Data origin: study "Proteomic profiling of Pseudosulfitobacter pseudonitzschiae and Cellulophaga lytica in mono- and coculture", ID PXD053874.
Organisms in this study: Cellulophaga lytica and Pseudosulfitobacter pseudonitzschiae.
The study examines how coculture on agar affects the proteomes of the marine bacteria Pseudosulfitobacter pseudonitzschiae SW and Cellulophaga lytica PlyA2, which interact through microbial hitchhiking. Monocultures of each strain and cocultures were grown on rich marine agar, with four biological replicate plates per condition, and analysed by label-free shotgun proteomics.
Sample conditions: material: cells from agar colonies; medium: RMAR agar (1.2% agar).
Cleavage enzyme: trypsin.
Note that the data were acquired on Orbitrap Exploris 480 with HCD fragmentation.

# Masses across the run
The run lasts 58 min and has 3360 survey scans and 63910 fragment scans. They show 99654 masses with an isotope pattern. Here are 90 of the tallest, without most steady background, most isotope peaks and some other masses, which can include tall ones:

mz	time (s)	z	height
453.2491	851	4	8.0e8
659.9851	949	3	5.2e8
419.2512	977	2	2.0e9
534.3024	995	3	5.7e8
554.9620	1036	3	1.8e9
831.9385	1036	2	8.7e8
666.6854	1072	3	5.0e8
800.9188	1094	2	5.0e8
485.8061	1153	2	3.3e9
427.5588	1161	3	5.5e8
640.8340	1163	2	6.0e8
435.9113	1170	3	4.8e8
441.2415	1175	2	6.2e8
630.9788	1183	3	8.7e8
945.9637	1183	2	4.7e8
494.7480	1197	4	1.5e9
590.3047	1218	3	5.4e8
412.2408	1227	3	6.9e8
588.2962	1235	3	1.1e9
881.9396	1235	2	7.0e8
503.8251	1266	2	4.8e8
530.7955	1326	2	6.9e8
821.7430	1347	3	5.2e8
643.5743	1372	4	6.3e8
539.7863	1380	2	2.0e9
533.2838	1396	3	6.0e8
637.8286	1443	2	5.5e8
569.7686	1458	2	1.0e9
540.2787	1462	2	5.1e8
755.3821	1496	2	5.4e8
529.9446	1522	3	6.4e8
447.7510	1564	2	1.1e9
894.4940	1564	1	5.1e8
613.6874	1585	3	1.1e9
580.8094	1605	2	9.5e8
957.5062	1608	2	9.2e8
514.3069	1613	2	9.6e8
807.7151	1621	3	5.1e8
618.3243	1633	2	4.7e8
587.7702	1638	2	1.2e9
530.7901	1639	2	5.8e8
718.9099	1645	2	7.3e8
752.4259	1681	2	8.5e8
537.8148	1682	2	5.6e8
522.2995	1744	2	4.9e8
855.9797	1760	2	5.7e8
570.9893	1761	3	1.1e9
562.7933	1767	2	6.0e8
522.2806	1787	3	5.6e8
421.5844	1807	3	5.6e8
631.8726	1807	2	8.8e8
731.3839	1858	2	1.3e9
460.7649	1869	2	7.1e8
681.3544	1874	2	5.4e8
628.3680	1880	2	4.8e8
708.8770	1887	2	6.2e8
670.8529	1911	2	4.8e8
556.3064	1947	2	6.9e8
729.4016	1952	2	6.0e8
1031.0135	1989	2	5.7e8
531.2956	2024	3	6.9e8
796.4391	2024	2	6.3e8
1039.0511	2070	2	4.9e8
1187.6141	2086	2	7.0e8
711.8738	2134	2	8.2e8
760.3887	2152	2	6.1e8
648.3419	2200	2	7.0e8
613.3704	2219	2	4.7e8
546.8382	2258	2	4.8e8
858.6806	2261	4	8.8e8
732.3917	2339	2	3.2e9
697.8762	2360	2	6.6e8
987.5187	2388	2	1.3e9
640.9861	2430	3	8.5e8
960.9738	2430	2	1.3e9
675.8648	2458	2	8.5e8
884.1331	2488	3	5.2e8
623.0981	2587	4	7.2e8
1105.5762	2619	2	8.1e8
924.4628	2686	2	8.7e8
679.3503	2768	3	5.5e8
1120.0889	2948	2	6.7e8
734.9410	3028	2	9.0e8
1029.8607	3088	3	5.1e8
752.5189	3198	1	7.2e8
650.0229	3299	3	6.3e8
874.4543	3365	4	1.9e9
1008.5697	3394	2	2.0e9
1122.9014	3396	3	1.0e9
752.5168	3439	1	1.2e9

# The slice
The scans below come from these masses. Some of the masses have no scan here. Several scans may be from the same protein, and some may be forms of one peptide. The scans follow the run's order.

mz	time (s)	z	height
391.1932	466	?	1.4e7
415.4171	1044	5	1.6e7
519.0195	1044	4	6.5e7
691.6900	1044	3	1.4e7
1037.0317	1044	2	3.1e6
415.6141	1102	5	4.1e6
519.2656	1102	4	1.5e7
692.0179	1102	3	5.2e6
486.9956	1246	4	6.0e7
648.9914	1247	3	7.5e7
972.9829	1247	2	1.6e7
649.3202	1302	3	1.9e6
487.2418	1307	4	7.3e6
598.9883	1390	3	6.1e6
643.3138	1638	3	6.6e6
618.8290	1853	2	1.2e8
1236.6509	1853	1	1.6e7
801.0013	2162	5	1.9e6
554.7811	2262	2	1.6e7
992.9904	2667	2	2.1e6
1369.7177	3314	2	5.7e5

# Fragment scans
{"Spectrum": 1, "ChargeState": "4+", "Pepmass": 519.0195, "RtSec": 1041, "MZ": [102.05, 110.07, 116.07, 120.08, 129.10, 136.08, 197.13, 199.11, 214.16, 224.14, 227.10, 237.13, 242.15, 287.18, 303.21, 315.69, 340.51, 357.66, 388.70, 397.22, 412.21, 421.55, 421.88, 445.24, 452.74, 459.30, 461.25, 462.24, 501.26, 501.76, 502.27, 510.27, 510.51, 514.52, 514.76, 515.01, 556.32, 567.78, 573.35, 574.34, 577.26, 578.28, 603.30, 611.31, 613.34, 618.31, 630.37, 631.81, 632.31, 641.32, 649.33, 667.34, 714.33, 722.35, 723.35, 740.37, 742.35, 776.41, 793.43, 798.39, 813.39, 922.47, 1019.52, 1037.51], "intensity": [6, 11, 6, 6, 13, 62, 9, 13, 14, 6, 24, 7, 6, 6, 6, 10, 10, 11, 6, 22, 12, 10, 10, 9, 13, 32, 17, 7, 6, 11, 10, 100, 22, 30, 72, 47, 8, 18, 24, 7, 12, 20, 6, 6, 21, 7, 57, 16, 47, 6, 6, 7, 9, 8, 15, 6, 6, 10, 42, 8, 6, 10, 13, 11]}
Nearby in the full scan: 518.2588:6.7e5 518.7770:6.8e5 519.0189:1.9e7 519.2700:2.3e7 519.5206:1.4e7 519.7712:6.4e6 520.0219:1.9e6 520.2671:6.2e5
Matched peaks:
y_9^2+: 510.27
parent-NH3^4+: 514.76
immonium Y: 136.08
y_6: 630.37
b_11-NH3^2+: 632.31
parent-NH3^4+ iso1: 515.01
y_7: 793.43
y_4: 459.30
parent-H2O^4+: 514.52
int PE: 227.10
y_5: 573.35
y_7^2+: 397.22
y_6-NH3: 613.34
y_15^3+: 578.28
y_10^2+: 567.78
b_4-NH3: 461.25
b_11-H2O^2+: 631.81
b_6-NH3: 723.35
a_2: 214.16
int PE-CO: 199.11
y_9: 1019.52
y_8-H2O^2+: 452.74
y_1-H2O: 129.10
immonium H: 110.07
y_9-NH3^2+: 501.76
b_9-NH3: 1037.51
y_8: 922.47
y_6^2+: 315.69
y_9^3+: 340.51
y_7-NH3: 776.41
y_12^3+: 445.24
y_14^2+: 798.39
b_12^2+: 722.35
y_5-NH3: 556.32
int VH: 237.13
y_12^2+: 667.34
y_7-NH3^2+: 388.70
b_2-H2O: 224.14
y_2: 303.21
b_13-NH3^2+: 742.35
immonium E: 102.05
y_5^2+: 287.18
y_9-H2O^2+: 501.26
b_2: 242.15
b_6: 740.37
y_16^3+: 611.31
immonium F: 120.08
y_11^2+: 603.30
Candidate: QLVHFDKADPEYGNGVRK
ID confidence: 0.99
Protein: catalase (Celly_3031, F0RDA6)

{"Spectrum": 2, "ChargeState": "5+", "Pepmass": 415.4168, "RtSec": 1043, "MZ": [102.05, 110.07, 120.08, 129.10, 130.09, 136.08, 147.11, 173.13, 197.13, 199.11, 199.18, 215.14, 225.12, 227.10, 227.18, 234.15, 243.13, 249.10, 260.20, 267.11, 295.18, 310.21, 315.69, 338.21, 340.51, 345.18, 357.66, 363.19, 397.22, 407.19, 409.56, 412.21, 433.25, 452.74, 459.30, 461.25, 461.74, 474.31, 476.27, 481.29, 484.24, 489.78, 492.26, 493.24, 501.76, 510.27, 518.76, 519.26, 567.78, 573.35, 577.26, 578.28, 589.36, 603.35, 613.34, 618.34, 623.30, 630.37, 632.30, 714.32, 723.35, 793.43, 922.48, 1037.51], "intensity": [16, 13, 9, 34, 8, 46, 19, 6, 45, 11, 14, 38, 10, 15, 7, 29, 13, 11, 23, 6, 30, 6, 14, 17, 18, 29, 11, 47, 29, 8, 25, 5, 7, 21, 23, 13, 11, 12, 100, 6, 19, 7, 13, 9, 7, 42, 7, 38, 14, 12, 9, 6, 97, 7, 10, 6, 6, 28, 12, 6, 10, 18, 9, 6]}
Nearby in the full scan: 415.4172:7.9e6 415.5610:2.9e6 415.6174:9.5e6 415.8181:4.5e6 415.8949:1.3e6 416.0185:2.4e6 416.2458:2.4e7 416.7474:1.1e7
Same neutral mass as scan 1, in a different charge state and at about the same time. The peaks in common include scan 1's y_6, y_6^2+, y_7, y_7^2+, y_8, y_9^2+, y_9^3+ and y_10^2+.
Matched peaks:
immonium Y: 136.08
y_9^2+: 510.27
b_9-NH3^2+: 519.26
y_1-H2O: 129.10
y_7^2+: 397.22
y_6: 630.37
y_4: 459.30
y_8-H2O^2+: 452.74
y_1: 147.11
y_7: 793.43
y_9^3+: 340.51
immonium E: 102.05
y_10^2+: 567.78
y_6^2+: 315.69
immonium H: 110.07
b_4-NH3: 461.25
b_11-NH3^2+: 632.30
y_5: 573.35
y_8^2+: 461.74
b_2-NH3: 225.12
y_6-NH3: 613.34
b_6-NH3: 723.35
immonium F: 120.08
y_8: 922.48
y_1-NH3: 130.09
y_9-NH3^2+: 501.76
b_9-H2O^2+: 518.76
b_9-NH3: 1037.51
Candidate: QLVHFDKADPEYGNGVRK
ID confidence: 0.99
Protein: catalase (Celly_3031, F0RDA6)

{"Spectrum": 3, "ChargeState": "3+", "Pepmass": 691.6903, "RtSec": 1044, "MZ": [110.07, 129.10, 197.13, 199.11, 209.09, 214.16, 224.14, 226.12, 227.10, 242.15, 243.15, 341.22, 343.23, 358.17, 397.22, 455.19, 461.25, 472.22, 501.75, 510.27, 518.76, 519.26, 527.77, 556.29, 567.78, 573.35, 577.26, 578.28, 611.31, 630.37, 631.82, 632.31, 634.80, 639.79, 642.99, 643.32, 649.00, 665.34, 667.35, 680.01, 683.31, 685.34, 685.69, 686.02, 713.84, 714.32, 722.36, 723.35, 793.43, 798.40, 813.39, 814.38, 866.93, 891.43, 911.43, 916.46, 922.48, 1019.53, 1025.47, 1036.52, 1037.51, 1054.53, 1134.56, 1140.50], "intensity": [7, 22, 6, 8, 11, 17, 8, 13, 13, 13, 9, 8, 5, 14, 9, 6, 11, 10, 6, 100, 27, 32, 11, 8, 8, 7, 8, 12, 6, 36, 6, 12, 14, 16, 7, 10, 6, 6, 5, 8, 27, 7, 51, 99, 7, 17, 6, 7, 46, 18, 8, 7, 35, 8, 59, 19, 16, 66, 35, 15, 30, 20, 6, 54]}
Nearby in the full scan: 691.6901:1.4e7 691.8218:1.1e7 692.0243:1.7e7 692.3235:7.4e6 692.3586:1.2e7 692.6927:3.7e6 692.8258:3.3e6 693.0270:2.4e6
Same neutral mass as scan 1, in a different charge state and at about the same time. The peaks in common include that scan's y_8, y_9, y_9^2+, y_10^2+, y_12^2+, y_14^2+, y_15^3+ and y_16^3+.
Matched peaks:
y_9^2+: 510.27
parent-NH3^3+: 686.02
y_9: 1019.53
parent-H2O^3+: 685.69
y_7: 793.43
y_6: 630.37
y_15^2+: 866.93
b_9-NH3^2+: 519.26
b_9-NH3: 1037.51
b_9-H2O^2+: 518.76
y_1-H2O: 129.10
b_9: 1054.53
y_16^2+: 916.46
y_14^2+: 798.40
a_2: 214.16
y_8: 922.48
b_9-H2O: 1036.52
b_2: 242.15
int PE: 227.10
y_15^3+: 578.28
b_11-NH3^2+: 632.31
b_9^2+: 527.77
b_4-NH3: 461.25
int PE-H2O: 209.09
y_7^2+: 397.22
b_3: 341.22
int PE-CO: 199.11
b_2-H2O: 224.14
y_10^2+: 567.78
immonium H: 110.07
b_6-NH3: 723.35
b_12-NH3^2+: 713.84
y_5: 573.35
y_10: 1134.56
b_11-H2O^2+: 631.82
y_16^3+: 611.31
y_17^3+: 649.00
y_9-NH3^2+: 501.75
y_12^2+: 667.35
Candidate: QLVHFDKADPEYGNGVRK
ID confidence: 0.99
Protein: catalase (Celly_3031, F0RDA6)
Apparently also in the isolation window: NKDNPEEFYAR, 2+, precursor 691.82. Ions: b_2 243.15, b_3 358.17, b_4 472.22, y_4 556.29, y_7 911.43, y_8 1025.47, y_9 1140.50

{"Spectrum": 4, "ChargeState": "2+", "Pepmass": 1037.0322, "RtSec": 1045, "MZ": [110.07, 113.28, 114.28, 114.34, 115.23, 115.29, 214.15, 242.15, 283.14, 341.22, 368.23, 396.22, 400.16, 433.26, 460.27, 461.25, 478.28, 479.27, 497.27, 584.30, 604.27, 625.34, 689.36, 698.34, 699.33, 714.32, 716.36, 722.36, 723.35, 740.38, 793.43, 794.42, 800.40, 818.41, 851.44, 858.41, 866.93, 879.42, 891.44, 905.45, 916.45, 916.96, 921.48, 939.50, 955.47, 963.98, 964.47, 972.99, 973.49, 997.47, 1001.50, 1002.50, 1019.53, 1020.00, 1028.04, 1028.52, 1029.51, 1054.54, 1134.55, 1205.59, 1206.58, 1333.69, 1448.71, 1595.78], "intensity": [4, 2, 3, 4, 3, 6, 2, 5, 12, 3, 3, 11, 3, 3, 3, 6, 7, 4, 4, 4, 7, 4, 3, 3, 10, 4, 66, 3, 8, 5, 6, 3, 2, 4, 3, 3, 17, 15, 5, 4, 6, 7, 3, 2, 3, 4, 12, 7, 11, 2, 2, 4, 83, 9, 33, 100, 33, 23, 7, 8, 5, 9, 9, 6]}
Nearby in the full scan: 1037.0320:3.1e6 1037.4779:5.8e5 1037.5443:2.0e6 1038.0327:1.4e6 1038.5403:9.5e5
The same neutral mass as scan 3, at another charge and at about the same time. The peaks in common include scan 3's b_2, b_3, b_9, y_7, y_9, y_10, y_15^2+ and y_16^2+.
Matched peaks:
parent-NH3^2+: 1028.52
y_9: 1019.53
parent-H2O^2+: 1028.04
b_9: 1054.54
y_15^2+: 866.93
y_17-NH3^2+: 964.47
y_17^2+ iso1: 973.49
y_12: 1333.69
y_13: 1448.71
b_6-NH3: 723.35
y_11: 1205.59
y_17^2+: 972.99
y_10: 1134.55
b_4: 478.28
b_4-NH3: 461.25
y_14: 1595.78
y_7: 793.43
y_16^2+: 916.45
b_2: 242.15
b_6: 740.38
b_5: 625.34
immonium H: 110.07
y_8-NH3: 905.45
y_9-NH3: 1002.50
b_17^2+: 963.98
b_7-NH3: 851.44
b_6-H2O: 722.36
b_17-NH3^2+: 955.47
int HFD: 400.16
b_3: 341.22
b_4-H2O: 460.27
y_15-NH3^2+: 858.41
b_8-H2O: 921.48
y_9-H2O: 1001.50
a_2: 214.15
b_8: 939.50
Candidate: QLVHFDKADPEYGNGVRK
ID confidence: 0.99
Protein: catalase (Celly_3031, F0RDA6)

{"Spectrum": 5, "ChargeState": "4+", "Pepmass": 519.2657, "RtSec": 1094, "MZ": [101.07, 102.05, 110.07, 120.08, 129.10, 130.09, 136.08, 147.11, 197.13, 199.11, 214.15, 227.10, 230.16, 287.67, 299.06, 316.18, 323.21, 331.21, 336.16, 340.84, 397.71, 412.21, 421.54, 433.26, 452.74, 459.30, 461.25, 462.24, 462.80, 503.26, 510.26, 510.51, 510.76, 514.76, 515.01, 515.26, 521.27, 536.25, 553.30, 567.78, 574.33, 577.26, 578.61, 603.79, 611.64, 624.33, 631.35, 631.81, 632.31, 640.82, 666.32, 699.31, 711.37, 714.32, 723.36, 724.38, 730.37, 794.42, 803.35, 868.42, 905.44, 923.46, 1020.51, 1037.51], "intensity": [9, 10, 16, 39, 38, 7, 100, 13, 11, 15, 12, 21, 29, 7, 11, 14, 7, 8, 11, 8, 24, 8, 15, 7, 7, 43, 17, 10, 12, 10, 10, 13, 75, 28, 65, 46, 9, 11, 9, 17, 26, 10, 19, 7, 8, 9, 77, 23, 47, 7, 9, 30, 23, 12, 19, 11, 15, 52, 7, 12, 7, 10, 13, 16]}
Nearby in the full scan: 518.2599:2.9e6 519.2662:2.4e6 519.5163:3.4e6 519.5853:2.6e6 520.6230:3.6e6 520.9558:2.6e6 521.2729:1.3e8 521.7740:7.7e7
Relative to scan 3, the neutral mass is about 0.98 Da heavier. Shifted by that mass, divided by the ion's charge: scan 3's y_5 to 574.33, y_6 to 631.35, y_7 to 794.42, y_7^2+ to 397.71, y_8 to 923.46.
Matched peaks:
immonium Y: 136.08
y_6: 631.35
y_9^2+: 510.76
parent-NH3^4+: 515.01
y_7: 794.42
b_11-NH3^2+: 632.31
parent-NH3^4+ iso1: 515.26
y_4: 459.30
immonium F: 120.08
y_1-H2O: 129.10
y_4^2+: 230.16
parent-H2O^4+: 514.76
y_5: 574.33
y_7^2+: 397.71
b_11-H2O^2+: 631.81
int PE: 227.10
y_15^3+: 578.61
b_4-NH3: 461.25
b_10-NH3^2+: 567.78
b_9-NH3: 1037.51
immonium H: 110.07
int PE-CO: 199.11
y_6^2+: 316.18
y_1: 147.11
y_9: 1020.51
a_2: 214.15
immonium E: 102.05
y_8: 923.46
y_8^2+: 462.24
a_1: 101.07
y_16^3+: 611.64
y_9^3+: 340.84
y_5^2+: 287.67
b_11^2+: 640.82
y_11^2+: 603.79
b_3-H2O: 323.21
y_8-H2O: 905.44
y_1-NH3: 130.09
Candidate: QLVHFDKADPEYGN(deam)GVRK
ID confidence: 0.99
Protein: catalase (Celly_3031, F0RDA6)

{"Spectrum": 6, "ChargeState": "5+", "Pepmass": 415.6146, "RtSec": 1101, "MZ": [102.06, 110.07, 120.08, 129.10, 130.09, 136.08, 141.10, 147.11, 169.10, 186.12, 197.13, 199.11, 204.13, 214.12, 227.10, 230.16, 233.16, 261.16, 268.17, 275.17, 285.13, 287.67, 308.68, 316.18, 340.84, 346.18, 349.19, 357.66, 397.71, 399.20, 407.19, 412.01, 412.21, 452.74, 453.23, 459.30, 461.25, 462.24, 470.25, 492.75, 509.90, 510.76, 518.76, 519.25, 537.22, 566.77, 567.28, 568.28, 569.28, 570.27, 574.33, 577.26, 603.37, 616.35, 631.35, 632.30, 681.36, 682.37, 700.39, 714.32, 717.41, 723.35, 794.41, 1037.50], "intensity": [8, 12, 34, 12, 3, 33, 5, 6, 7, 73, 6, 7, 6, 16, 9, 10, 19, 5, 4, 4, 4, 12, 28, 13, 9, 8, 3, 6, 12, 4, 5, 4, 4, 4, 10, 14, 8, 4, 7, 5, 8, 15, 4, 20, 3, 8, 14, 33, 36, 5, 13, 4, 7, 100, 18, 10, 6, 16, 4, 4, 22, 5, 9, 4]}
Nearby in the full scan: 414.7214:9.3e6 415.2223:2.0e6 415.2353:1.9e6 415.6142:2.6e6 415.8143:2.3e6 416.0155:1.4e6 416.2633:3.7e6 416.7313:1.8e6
The same neutral mass as scan 5, at another charge and at about the same time. Recurring here: scan 5's y_5, y_5^2+, y_6, y_6^2+, y_7, y_7^2+, y_9^2+ and y_9^3+.
Matched peaks:
immonium F: 120.08
immonium Y: 136.08
b_9-NH3^2+: 519.25
y_6: 631.35
y_9^2+: 510.76
y_4: 459.30
y_6^2+: 316.18
y_5: 574.33
y_7^2+: 397.71
immonium H: 110.07
y_5^2+: 287.67
y_1-H2O: 129.10
y_4^2+: 230.16
b_11-NH3^2+: 632.30
y_8-H2O^2+: 453.23
y_9^3+: 340.84
y_7: 794.41
b_4-NH3: 461.25
immonium E: 102.06
y_1: 147.11
b_6-NH3: 723.35
b_9-H2O^2+: 518.76
parent-H2O^5+: 412.01
b_9-NH3: 1037.50
parent-H2O^5+ iso1: 412.21
y_1-NH3: 130.09
Candidate: QLVHFDKADPEYGN(deam)GVRK
ID confidence: 0.90
Protein: catalase (Celly_3031, F0RDA6)

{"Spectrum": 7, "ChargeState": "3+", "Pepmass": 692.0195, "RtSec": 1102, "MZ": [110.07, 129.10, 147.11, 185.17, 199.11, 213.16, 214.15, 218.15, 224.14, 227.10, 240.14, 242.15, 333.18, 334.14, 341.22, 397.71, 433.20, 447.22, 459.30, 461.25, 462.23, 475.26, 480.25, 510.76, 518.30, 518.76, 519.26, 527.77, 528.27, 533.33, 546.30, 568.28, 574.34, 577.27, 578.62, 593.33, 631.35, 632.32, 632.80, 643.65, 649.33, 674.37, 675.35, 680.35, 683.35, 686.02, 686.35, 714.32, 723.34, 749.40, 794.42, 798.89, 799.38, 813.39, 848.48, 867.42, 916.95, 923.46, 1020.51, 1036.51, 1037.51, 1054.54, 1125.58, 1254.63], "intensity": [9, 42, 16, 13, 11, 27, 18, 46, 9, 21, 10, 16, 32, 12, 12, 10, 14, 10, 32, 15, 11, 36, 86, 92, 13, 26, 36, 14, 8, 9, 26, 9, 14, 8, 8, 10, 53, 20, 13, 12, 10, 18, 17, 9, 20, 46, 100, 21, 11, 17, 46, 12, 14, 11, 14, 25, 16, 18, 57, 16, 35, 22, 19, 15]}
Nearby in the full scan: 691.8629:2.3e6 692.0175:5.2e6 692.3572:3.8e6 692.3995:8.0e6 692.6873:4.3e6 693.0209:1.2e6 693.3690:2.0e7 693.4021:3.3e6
Same neutral mass as scan 6, in a different charge state and at about the same time. Recurring here: that scan's y_1, y_4, y_5, y_6, y_7, y_7^2+ and y_9^2+.
Matched peaks:
parent-NH3^3+: 686.35
y_9^2+: 510.76
y_9: 1020.51
y_6: 631.35
y_7: 794.42
parent-H2O^3+: 686.02
y_1-H2O: 129.10
b_9-NH3^2+: 519.26
b_9-NH3: 1037.51
y_4: 459.30
int LV: 213.16
b_9-H2O^2+: 518.76
y_15^2+: 867.42
b_9: 1054.54
int PE: 227.10
b_11-NH3^2+: 632.32
a_2: 214.15
y_8: 923.46
y_1: 147.11
b_9-H2O: 1036.51
y_16^2+: 916.95
b_2: 242.15
b_4-NH3: 461.25
b_9^2+: 527.77
y_5: 574.34
int LV-CO: 185.17
y_14^2+: 798.89
b_3: 341.22
y_8^2+: 462.23
int PE-CO: 199.11
b_6-NH3: 723.34
y_17^3+: 649.33
y_7^2+: 397.71
y_10^2+: 568.28
immonium H: 110.07
b_2-H2O: 224.14
y_15^3+: 578.62
Candidate: QLVHFDKADPEYGN(deam)GVRK
ID confidence: 0.98
Protein: catalase (Celly_3031, F0RDA6)

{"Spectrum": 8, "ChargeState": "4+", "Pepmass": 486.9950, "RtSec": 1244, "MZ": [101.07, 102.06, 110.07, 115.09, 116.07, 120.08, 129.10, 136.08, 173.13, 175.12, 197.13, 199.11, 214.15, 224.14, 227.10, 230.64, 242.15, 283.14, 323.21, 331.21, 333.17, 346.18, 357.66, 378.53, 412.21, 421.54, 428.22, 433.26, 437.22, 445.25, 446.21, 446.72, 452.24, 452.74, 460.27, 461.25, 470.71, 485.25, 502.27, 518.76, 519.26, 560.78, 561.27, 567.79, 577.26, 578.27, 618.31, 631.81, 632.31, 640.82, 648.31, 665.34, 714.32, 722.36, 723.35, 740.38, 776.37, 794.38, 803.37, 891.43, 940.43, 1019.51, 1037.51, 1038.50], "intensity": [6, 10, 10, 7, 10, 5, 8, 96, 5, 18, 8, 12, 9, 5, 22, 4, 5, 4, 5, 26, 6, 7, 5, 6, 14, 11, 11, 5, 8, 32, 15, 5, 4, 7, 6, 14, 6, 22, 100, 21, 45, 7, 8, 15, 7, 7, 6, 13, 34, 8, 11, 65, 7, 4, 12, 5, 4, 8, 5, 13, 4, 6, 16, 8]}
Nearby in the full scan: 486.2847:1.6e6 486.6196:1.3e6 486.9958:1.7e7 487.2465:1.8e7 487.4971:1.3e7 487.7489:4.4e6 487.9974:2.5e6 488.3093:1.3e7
Compared with scan 2, the neutral mass is about 128.10 Da lighter. Moved by the same mass, divided by the ion's charge: that scan's y_4 to 331.21 (y_3 here), y_5 to 445.25 (y_4 here), y_6 to 502.27 (y_5 here), y_7 to 665.34 (y_6 here), y_7^2+ to 333.17 (y_6^2+ here).
Matched peaks:
y_5: 502.27
immonium Y: 136.08
y_6: 665.34
b_9-NH3^2+: 519.26
b_11-NH3^2+: 632.31
y_4: 445.25
y_3: 331.21
y_5-NH3: 485.25
int PE: 227.10
b_9-H2O^2+: 518.76
y_1: 175.12
b_9-NH3: 1037.51
b_10-NH3^2+: 567.79
b_4-NH3: 461.25
y_8: 891.43
b_11-H2O^2+: 631.81
int PE-CO: 199.11
b_6-NH3: 723.35
y_6-NH3: 648.31
y_4-NH3: 428.22
immonium H: 110.07
immonium E: 102.06
a_2: 214.15
y_8-H2O^2+: 437.22
y_7: 794.38
b_11^2+: 640.82
b_4-H2O: 460.27
y_6^2+: 333.17
a_1: 101.07
b_3-H2O: 323.21
b_6: 740.38
b_2: 242.15
immonium F: 120.08
b_2-H2O: 224.14
b_4-H2O^2+: 230.64
y_7-H2O: 776.37
Candidate: QLVHFDKADPEYGNGVR
ID confidence: 0.99
Protein: catalase (Celly_3031, F0RDA6)

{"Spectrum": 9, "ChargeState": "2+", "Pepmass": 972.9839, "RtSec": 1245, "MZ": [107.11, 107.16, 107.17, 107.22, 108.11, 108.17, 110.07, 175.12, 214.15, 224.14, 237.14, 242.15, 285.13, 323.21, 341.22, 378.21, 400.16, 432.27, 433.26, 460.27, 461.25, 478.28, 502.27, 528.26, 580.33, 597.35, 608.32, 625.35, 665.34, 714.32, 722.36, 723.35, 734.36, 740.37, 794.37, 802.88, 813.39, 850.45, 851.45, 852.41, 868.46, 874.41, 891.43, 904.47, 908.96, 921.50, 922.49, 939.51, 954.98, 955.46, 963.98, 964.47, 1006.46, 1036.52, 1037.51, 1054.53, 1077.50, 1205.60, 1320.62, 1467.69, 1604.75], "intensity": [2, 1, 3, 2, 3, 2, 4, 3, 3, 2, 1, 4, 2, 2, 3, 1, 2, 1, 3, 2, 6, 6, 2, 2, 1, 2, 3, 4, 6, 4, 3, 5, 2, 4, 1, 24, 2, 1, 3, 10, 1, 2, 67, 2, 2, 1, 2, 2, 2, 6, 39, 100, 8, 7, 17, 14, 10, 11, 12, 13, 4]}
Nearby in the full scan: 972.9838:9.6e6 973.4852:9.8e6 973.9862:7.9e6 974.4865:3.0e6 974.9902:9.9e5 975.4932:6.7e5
The same neutral mass as scan 8, in a different charge state and at about the same time. The peaks in common include that scan's b_2, b_6, y_1, y_5, y_6 and y_8.
Matched peaks:
parent-NH3^2+: 964.47
y_8: 891.43
parent-H2O^2+: 963.98
y_14^2+: 802.88
b_9-NH3: 1037.51
b_9: 1054.53
y_13: 1467.69
y_12: 1320.62
y_11: 1205.60
y_15^2+: 852.41
y_10: 1077.50
y_9: 1006.46
b_9-H2O: 1036.52
b_4-NH3: 461.25
y_6: 665.34
b_4: 478.28
b_6-NH3: 723.35
immonium H: 110.07
y_14: 1604.75
b_2: 242.15
b_5: 625.35
b_6: 740.37
b_7-NH3: 851.45
b_3: 341.22
a_2: 214.15
y_1: 175.12
b_5-NH3: 608.32
y_5: 502.27
b_3-H2O: 323.21
b_4-H2O: 460.27
a_5: 597.35
y_16^2+: 908.96
int HFD: 400.16
y_8-NH3: 874.41
int HF: 285.13
b_8-NH3: 922.49
b_8: 939.51
int HFDK: 528.26
b_2-H2O: 224.14
int VH: 237.14
b_7: 868.46
b_8-H2O: 921.50
b_7-H2O: 850.45
Candidate: QLVHFDKADPEYGNGVR
ID confidence: 0.99
Protein: catalase (Celly_3031, F0RDA6)

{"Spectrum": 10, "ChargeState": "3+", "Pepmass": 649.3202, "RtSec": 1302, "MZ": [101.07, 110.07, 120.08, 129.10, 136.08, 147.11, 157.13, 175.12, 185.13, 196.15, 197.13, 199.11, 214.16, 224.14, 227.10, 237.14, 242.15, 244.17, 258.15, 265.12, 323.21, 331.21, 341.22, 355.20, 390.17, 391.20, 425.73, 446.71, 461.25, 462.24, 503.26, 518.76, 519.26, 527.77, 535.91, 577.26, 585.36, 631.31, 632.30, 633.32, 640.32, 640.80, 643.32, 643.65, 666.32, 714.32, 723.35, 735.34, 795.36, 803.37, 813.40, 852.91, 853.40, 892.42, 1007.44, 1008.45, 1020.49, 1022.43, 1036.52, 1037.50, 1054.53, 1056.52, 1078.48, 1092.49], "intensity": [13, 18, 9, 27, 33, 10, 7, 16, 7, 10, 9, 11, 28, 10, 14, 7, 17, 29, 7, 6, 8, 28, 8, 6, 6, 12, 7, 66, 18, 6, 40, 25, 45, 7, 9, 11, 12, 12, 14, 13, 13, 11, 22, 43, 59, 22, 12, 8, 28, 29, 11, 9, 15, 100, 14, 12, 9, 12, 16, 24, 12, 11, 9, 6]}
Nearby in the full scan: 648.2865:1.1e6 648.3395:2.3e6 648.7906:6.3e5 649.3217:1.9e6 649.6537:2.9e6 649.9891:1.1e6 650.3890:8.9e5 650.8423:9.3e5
Compared with scan 9, this peptide measures about 0.99 Da heavier. The peaks in common include scan 9's b_2, b_3, b_9 and y_1. Moved by the same mass: that scan's y_5 to 503.26, y_6 to 666.32, y_8 to 892.42, y_9 to 1007.44, y_10 to 1078.48.
Matched peaks:
y_8: 892.42
y_8^2+: 446.71
y_6: 666.32
b_9-NH3^2+: 519.26
parent-NH3^3+: 643.65
y_5: 503.26
immonium Y: 136.08
y_14^2+: 803.37
y_7: 795.36
a_2: 214.16
y_3: 331.21
b_9-H2O^2+: 518.76
b_9-NH3: 1037.50
parent-H2O^3+: 643.32
b_4-NH3: 461.25
immonium H: 110.07
b_2: 242.15
b_9-H2O: 1036.52
y_1: 175.12
y_15^2+ iso1: 853.40
int PE: 227.10
y_9: 1007.44
b_11-NH3^2+: 632.30
a_1: 101.07
b_9: 1054.53
int FDK: 391.20
b_6-NH3: 723.35
int PE-CO: 199.11
b_2-H2O: 224.14
immonium F: 120.08
y_14^3+: 535.91
y_10: 1078.48
y_15^2+: 852.91
b_3: 341.22
b_3-H2O: 323.21
int VH: 237.14
b_9^2+: 527.77
b_7-H2O^2+: 425.73
int PEY: 390.17
Candidate: QLVHFDKADPEYGN(deam)GVR
ID confidence: 0.98
Protein: catalase (Celly_3031, F0RDA6)

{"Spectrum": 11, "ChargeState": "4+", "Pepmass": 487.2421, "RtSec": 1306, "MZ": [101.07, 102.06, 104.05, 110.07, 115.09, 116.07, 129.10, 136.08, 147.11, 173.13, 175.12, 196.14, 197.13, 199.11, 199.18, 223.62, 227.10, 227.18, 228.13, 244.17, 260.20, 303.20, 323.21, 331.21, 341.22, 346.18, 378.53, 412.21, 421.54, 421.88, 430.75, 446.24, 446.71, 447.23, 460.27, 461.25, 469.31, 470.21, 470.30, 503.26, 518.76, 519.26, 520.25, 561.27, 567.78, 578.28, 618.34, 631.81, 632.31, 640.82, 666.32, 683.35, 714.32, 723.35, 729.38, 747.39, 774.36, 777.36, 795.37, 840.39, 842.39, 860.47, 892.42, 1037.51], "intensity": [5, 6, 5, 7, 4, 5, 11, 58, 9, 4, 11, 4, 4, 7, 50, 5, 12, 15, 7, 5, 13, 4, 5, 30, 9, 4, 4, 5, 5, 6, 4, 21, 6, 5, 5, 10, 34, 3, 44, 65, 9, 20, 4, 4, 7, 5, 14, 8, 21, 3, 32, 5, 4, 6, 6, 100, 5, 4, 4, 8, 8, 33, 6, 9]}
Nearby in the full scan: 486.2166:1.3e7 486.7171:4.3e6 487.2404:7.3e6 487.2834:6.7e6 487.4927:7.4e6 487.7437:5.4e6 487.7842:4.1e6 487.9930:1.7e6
Same neutral mass as scan 10, in a different charge state and at about the same time. The peaks in common include scan 10's b_3, y_1, y_3, y_5, y_6, y_7, y_8 and y_8^2+.
Matched peaks:
y_5: 503.26
immonium Y: 136.08
y_6: 666.32
y_3: 331.21
b_11-NH3^2+: 632.31
y_4: 446.24
b_9-NH3^2+: 519.26
int PE: 227.10
y_1: 175.12
b_4-NH3: 461.25
b_9-NH3: 1037.51
b_9-H2O^2+: 518.76
b_3: 341.22
b_11-H2O^2+: 631.81
int PE-CO: 199.11
b_10-NH3^2+: 567.78
immonium H: 110.07
y_8^2+: 446.71
immonium E: 102.06
b_6-NH3: 723.35
y_8: 892.42
a_1: 101.07
b_3-H2O: 323.21
y_4^2+: 223.62
b_4-H2O: 460.27
y_7: 795.37
y_7-H2O: 777.36
b_11^2+: 640.82
Candidate: QLVHFDKADPEYGN(deam)GVR
ID confidence: 0.99
Protein: catalase (Celly_3031, F0RDA6)

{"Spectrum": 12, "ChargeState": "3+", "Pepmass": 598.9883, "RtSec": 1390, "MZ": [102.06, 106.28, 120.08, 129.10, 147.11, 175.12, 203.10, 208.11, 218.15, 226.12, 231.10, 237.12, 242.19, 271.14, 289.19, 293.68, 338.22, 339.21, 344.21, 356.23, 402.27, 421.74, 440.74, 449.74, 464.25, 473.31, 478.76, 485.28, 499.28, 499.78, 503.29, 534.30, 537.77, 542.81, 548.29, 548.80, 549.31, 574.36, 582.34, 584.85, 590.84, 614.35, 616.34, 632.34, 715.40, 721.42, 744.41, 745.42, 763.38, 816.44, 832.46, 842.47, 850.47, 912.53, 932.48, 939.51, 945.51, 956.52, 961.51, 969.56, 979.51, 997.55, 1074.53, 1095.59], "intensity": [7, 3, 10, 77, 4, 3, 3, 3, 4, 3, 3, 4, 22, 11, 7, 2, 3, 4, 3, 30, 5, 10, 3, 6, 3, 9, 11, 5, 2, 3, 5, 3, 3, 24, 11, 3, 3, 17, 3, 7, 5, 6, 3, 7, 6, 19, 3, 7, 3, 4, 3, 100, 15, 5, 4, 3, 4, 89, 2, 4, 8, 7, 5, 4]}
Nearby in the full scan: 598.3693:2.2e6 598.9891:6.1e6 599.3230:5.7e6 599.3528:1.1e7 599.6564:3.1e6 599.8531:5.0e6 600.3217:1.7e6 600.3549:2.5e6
Matched peaks:
b_2^2+: 129.10
y_7: 721.42
y_6: 574.36
y_8: 850.47
immonium F: 120.08
y_5: 473.31
y_9: 979.51
y_12-NH3^2+: 632.34
immonium E: 102.06
y_3: 289.19
b_5: 614.35
b_6: 715.40
y_4: 402.27
b_9: 1074.53
b_7: 816.44
y_2: 218.15
b_8: 945.51
y_1: 147.11
b_8-H2O^2+: 464.25
b_9^2+: 537.77
y_8-H2O: 832.46
y_9-H2O: 961.51
Candidate: KKEEVTTEEFTALAAK
ID confidence: 0.99
Protein: Histidine triad (HIT) protein (Celly_1004, F0RE71)

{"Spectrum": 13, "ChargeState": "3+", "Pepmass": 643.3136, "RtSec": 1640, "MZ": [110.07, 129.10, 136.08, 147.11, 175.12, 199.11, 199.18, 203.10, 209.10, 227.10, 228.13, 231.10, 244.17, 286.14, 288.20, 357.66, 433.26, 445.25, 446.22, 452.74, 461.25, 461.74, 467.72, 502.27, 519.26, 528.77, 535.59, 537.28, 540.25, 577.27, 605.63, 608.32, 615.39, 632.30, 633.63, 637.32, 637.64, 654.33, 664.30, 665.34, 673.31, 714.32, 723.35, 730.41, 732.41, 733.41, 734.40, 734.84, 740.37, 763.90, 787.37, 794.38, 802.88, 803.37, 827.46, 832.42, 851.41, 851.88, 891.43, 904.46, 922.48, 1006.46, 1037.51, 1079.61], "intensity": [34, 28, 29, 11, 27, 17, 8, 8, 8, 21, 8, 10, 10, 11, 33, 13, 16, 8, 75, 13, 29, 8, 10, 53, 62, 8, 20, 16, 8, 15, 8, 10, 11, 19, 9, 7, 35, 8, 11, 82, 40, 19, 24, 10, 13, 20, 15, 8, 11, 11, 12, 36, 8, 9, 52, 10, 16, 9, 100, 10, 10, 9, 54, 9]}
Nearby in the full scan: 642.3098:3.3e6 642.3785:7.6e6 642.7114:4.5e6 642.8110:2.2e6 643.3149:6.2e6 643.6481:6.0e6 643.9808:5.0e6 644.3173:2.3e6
Relative to scan 8, the neutral mass is about 17.03 Da lighter. Shared peaks include scan 8's y_1, y_4, y_5, y_6, y_7 and y_8. Shifted by that mass, divided by the ion's charge: scan 8's b_6 to 723.35, b_11^2+ to 632.30.
Matched peaks:
y_8: 891.43
y_6: 665.34
y_8^2+: 446.22
b_9^2+: 519.26
b_9: 1037.51
y_5: 502.27
y_7: 794.38
parent-NH3^3+: 637.64
immonium H: 110.07
immonium Y: 136.08
b_4: 461.25
y_1: 175.12
b_6: 723.35
int PE: 227.10
y_14^3+: 535.59
b_11^2+: 632.30
int PE-CO: 199.11
a_4: 433.26
b_8-H2O^2+: 452.74
b_8: 922.48
b_5: 608.32
y_9: 1006.46
y_4: 445.25
y_14^2+: 802.88
b_8^2+: 461.74
parent-H2O^3+: 637.32
Candidate: (pyro)-QLVHFDKADPEYGNGVR
ID confidence: 0.99
Protein: catalase (Celly_3031, F0RDA6)

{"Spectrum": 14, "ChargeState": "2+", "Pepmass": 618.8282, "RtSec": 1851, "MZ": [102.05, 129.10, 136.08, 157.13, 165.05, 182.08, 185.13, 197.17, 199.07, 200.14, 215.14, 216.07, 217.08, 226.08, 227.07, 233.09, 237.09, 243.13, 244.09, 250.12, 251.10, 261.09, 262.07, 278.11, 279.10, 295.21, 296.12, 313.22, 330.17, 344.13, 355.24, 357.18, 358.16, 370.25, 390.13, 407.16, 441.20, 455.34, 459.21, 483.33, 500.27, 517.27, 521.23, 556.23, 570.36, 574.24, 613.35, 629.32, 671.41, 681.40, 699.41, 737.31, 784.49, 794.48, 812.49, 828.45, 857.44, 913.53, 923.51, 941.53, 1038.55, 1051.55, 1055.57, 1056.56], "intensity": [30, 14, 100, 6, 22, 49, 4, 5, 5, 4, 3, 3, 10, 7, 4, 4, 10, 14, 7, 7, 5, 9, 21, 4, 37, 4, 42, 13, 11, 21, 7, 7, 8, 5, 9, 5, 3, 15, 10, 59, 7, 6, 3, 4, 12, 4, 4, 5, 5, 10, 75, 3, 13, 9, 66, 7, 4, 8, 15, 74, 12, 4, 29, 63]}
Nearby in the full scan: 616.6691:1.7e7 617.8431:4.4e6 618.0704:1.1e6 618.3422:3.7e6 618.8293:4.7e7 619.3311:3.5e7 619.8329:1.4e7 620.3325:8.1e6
Matched peaks:
immonium Y: 136.08
b_7: 699.41
b_9: 941.53
b_8: 812.49
b_5: 483.33
y_1: 182.08
y_2: 296.12
y_2-NH3: 279.10
immonium E: 102.05
b_10: 1055.57
a_5: 455.34
int EL: 243.13
a_8: 784.49
b_3: 313.22
b_10-NH3: 1038.55
b_6: 570.36
int ISE: 330.17
int SELE: 459.21
b_7-H2O: 681.40
int SE: 217.08
b_8-H2O: 794.48
a_9: 913.53
int EN-H2O: 226.08
int ALGI: 355.24
int LEN: 357.18
int EN: 244.09
int AL-CO: 157.13
b_4: 370.25
a_7: 671.41
int SE-H2O: 199.07
y_3-H2O: 407.16
y_2-H2O: 278.11
b_3-H2O: 295.21
int AL: 185.13
b_2: 200.14
y_4-NH3: 521.23
int EL-CO: 215.14
Candidate: KALGISELENY
ID confidence: 0.99
Protein: catalase (Celly_3031, F0RDA6)

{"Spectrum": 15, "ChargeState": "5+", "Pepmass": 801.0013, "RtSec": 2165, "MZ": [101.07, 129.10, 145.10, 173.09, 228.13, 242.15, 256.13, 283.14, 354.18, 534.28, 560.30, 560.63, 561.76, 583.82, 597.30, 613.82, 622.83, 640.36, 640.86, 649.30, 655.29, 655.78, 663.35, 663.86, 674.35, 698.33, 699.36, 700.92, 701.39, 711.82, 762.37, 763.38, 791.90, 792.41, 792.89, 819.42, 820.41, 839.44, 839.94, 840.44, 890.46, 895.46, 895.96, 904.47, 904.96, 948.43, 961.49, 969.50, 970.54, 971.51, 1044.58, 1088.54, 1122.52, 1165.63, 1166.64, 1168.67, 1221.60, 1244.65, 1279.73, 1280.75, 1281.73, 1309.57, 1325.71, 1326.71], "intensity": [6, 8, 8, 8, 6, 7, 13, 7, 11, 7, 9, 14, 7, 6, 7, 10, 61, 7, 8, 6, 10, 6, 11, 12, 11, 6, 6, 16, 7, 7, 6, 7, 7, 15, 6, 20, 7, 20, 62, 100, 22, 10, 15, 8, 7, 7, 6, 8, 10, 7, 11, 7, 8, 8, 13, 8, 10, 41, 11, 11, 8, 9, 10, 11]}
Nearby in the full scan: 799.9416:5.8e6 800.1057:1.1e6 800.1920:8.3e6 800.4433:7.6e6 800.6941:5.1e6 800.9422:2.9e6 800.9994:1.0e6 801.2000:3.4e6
Matched peaks: nothing assigned
Candidate: no peptide assigned

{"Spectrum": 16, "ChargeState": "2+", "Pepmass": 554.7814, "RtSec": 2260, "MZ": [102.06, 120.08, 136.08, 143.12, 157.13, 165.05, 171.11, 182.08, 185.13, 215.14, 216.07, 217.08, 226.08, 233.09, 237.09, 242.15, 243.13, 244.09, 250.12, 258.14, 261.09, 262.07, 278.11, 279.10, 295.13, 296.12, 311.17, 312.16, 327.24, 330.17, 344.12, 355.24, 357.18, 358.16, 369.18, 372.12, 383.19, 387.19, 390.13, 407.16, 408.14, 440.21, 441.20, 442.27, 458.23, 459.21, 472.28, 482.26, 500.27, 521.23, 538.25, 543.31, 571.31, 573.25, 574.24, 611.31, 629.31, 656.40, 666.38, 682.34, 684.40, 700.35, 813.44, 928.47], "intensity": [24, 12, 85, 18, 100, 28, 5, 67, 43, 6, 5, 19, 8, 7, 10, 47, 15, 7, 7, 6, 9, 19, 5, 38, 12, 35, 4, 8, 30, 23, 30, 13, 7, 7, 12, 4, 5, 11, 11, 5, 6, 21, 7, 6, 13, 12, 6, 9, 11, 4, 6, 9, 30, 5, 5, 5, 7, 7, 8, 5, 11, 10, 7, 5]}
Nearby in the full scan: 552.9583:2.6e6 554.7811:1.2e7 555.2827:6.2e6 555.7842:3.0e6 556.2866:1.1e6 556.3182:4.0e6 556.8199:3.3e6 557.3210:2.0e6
Relative to scan 14, the neutral mass is about 128.09 Da lighter. Recurring here: that scan's y_1 and y_2. Shifted by that mass: that scan's b_3 to 185.13 (b_2 here), b_4 to 242.15 (b_3 here), b_5 to 355.24 (b_4 here), b_6 to 442.27 (b_5 here), b_7 to 571.31 (b_6 here).
Matched peaks:
a_2: 157.13
immonium Y: 136.08
y_1: 182.08
b_3: 242.15
b_2: 185.13
y_2-NH3: 279.10
y_2: 296.12
a_4: 327.24
b_6: 571.31
immonium E: 102.06
int ISE: 330.17
int SE: 217.08
int LG-CO: 143.12
int EL: 243.13
b_4: 355.24
int SELE: 459.21
int GISE: 387.19
b_7: 684.40
a_6: 543.31
b_7-H2O: 666.38
int ISE-H2O: 312.16
int EN-H2O: 226.08
int EN: 244.09
int LEN: 357.18
a_7: 656.40
b_8: 813.44
int GIS: 258.14
y_3-NH3: 408.14
b_5: 442.27
int EL-CO: 215.14
y_4: 538.25
y_2-H2O: 278.11
y_3-H2O: 407.16
int LG: 171.11
y_4-NH3: 521.23
Candidate: ALGISELENY
ID confidence: 0.99
Protein: catalase (Celly_3031, F0RDA6)

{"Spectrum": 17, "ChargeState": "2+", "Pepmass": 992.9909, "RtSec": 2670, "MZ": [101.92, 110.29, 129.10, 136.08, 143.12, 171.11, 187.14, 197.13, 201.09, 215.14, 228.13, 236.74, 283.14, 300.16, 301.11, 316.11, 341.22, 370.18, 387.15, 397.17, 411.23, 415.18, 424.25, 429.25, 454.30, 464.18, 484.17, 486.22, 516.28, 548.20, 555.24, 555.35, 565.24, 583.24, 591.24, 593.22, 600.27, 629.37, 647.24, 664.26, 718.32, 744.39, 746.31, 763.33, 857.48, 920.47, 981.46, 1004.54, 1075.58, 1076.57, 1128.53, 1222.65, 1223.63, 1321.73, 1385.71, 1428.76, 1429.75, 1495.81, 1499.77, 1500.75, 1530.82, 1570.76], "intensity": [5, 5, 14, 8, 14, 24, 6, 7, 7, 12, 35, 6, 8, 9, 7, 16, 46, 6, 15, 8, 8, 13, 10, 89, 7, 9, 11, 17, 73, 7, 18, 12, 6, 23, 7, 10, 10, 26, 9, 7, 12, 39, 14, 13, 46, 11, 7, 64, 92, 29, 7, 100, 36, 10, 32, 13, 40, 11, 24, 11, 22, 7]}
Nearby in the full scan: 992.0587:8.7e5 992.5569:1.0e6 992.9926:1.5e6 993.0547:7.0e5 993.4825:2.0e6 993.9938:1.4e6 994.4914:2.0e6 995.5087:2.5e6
Matched peaks:
y_11: 1222.65
y_10: 1075.58
y_4: 429.25
y_5: 516.28
y_9: 1004.54
y_8: 857.48
y_7: 744.39
y_12: 1385.71
y_6: 629.37
y_13: 1499.77
b_2: 171.11
b_6-NH3: 583.24
b_5: 486.22
int AED: 316.11
int AEDA: 387.15
y_1-H2O: 129.10
a_2: 143.12
b_7-NH3: 746.31
b_4: 415.18
b_7: 763.33
int DANY: 464.18
b_3: 300.16
b_4-H2O: 397.17
immonium Y: 136.08
int PNA: 283.14
int DAN: 301.11
int AE: 201.09
int SPNA: 370.18
Candidate: VAEDANYFAFLDISPNAK
ID confidence: 0.99
Protein: Histidine triad (HIT) protein (Celly_1004, F0RE71)

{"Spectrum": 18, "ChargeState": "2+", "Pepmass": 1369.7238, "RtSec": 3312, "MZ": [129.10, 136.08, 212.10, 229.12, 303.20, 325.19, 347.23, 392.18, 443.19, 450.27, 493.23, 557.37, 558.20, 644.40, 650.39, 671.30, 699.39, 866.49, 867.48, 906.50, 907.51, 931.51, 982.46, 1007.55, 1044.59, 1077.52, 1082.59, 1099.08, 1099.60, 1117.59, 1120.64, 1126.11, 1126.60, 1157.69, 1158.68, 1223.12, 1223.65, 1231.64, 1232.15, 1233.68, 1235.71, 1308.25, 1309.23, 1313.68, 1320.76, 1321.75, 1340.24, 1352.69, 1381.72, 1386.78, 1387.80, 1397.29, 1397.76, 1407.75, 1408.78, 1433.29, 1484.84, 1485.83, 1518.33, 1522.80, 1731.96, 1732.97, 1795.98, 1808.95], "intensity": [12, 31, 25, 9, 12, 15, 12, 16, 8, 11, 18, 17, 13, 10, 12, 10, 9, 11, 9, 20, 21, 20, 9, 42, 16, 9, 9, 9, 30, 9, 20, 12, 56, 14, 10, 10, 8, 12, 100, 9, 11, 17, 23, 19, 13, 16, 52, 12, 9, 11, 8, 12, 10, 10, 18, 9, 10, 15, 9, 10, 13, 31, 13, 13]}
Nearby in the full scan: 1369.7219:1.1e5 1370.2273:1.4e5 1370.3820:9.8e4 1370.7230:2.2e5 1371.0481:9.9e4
Matched peaks:
immonium Y: 136.08
y_9: 931.51
y_5: 557.37
y_10: 1044.59
y_14 iso1: 1485.83
y_11: 1157.69
y_23^2+: 1231.64
y_3: 347.23
y_21^2+: 1126.11
y_1-H2O: 129.10
y_23-NH3^2+: 1223.12
y_14: 1484.84
y_6: 644.40
y_21-NH3^2+: 1117.59
Candidate: IYPNPSSGQFYVDILLSEASPISLK
ID confidence: 0.90
Protein: Secretion system C-terminal sorting domain-containing protein (Celly_3099, F0RDW1)
Apparently also in the isolation window: LDYTPTEDDIIQKIEVGNISMPLNSSLITGAQSLFGVK, 3+, precursor 1369.71. Ions: b_2 229.12, y_3 303.20, b_3 392.18, y_4 450.27, b_4 493.23, y_6 650.39, y_9 906.50, y_10 1007.55, y_11 1120.64, y_13 1320.76, y_17 1731.96

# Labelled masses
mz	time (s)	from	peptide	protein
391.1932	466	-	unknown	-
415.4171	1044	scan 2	QLVHFDKADPEYGNGVRK	catalase (F0RDA6)
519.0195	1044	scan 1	QLVHFDKADPEYGNGVRK	catalase (F0RDA6)
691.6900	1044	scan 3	QLVHFDKADPEYGNGVRK	catalase (F0RDA6)
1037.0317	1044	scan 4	QLVHFDKADPEYGNGVRK	catalase (F0RDA6)
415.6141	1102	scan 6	QLVHFDKADPEYGN(deam)GVRK	catalase (F0RDA6)
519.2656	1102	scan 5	QLVHFDKADPEYGN(deam)GVRK	catalase (F0RDA6)
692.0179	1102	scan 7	QLVHFDKADPEYGN(deam)GVRK	catalase (F0RDA6)
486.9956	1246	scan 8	QLVHFDKADPEYGNGVR	catalase (F0RDA6)
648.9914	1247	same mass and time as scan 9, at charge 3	QLVHFDKADPEYGNGVR	catalase (F0RDA6)
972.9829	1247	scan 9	QLVHFDKADPEYGNGVR	catalase (F0RDA6)
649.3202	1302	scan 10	QLVHFDKADPEYGN(deam)GVR	catalase (F0RDA6)
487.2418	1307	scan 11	QLVHFDKADPEYGN(deam)GVR	catalase (F0RDA6)
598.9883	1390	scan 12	KKEEVTTEEFTALAAK	Histidine triad (HIT) protein (F0RE71)
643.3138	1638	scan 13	(pyro)-QLVHFDKADPEYGNGVR	catalase (F0RDA6)
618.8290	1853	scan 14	KALGISELENY	catalase (F0RDA6)
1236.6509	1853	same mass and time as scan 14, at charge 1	KALGISELENY	catalase (F0RDA6)
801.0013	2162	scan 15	unknown	-
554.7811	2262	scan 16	ALGISELENY	catalase (F0RDA6)
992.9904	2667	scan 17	VAEDANYFAFLDISPNAK	Histidine triad (HIT) protein (F0RE71)
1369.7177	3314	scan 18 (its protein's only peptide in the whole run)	IYPNPSSGQFYVDILLSEASPISLK	Secretion system C-terminal sorting domain-containing protein (F0RDW1) (rests on one peptide)

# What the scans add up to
- Scans 1, 2, 3, 4, 5, 6, 7, 8, 9, 10, 11, 13, 14 and 16: 4 peptides of catalase (Celly_3031, F0RDA6). These scans cover residues 458-485 of its 485 residues.
- Scans 12 and 17: 2 peptides of Histidine triad (HIT) protein (Celly_1004, F0RE71). These scans cover residues 18-35 and 109-124 of its 130 residues.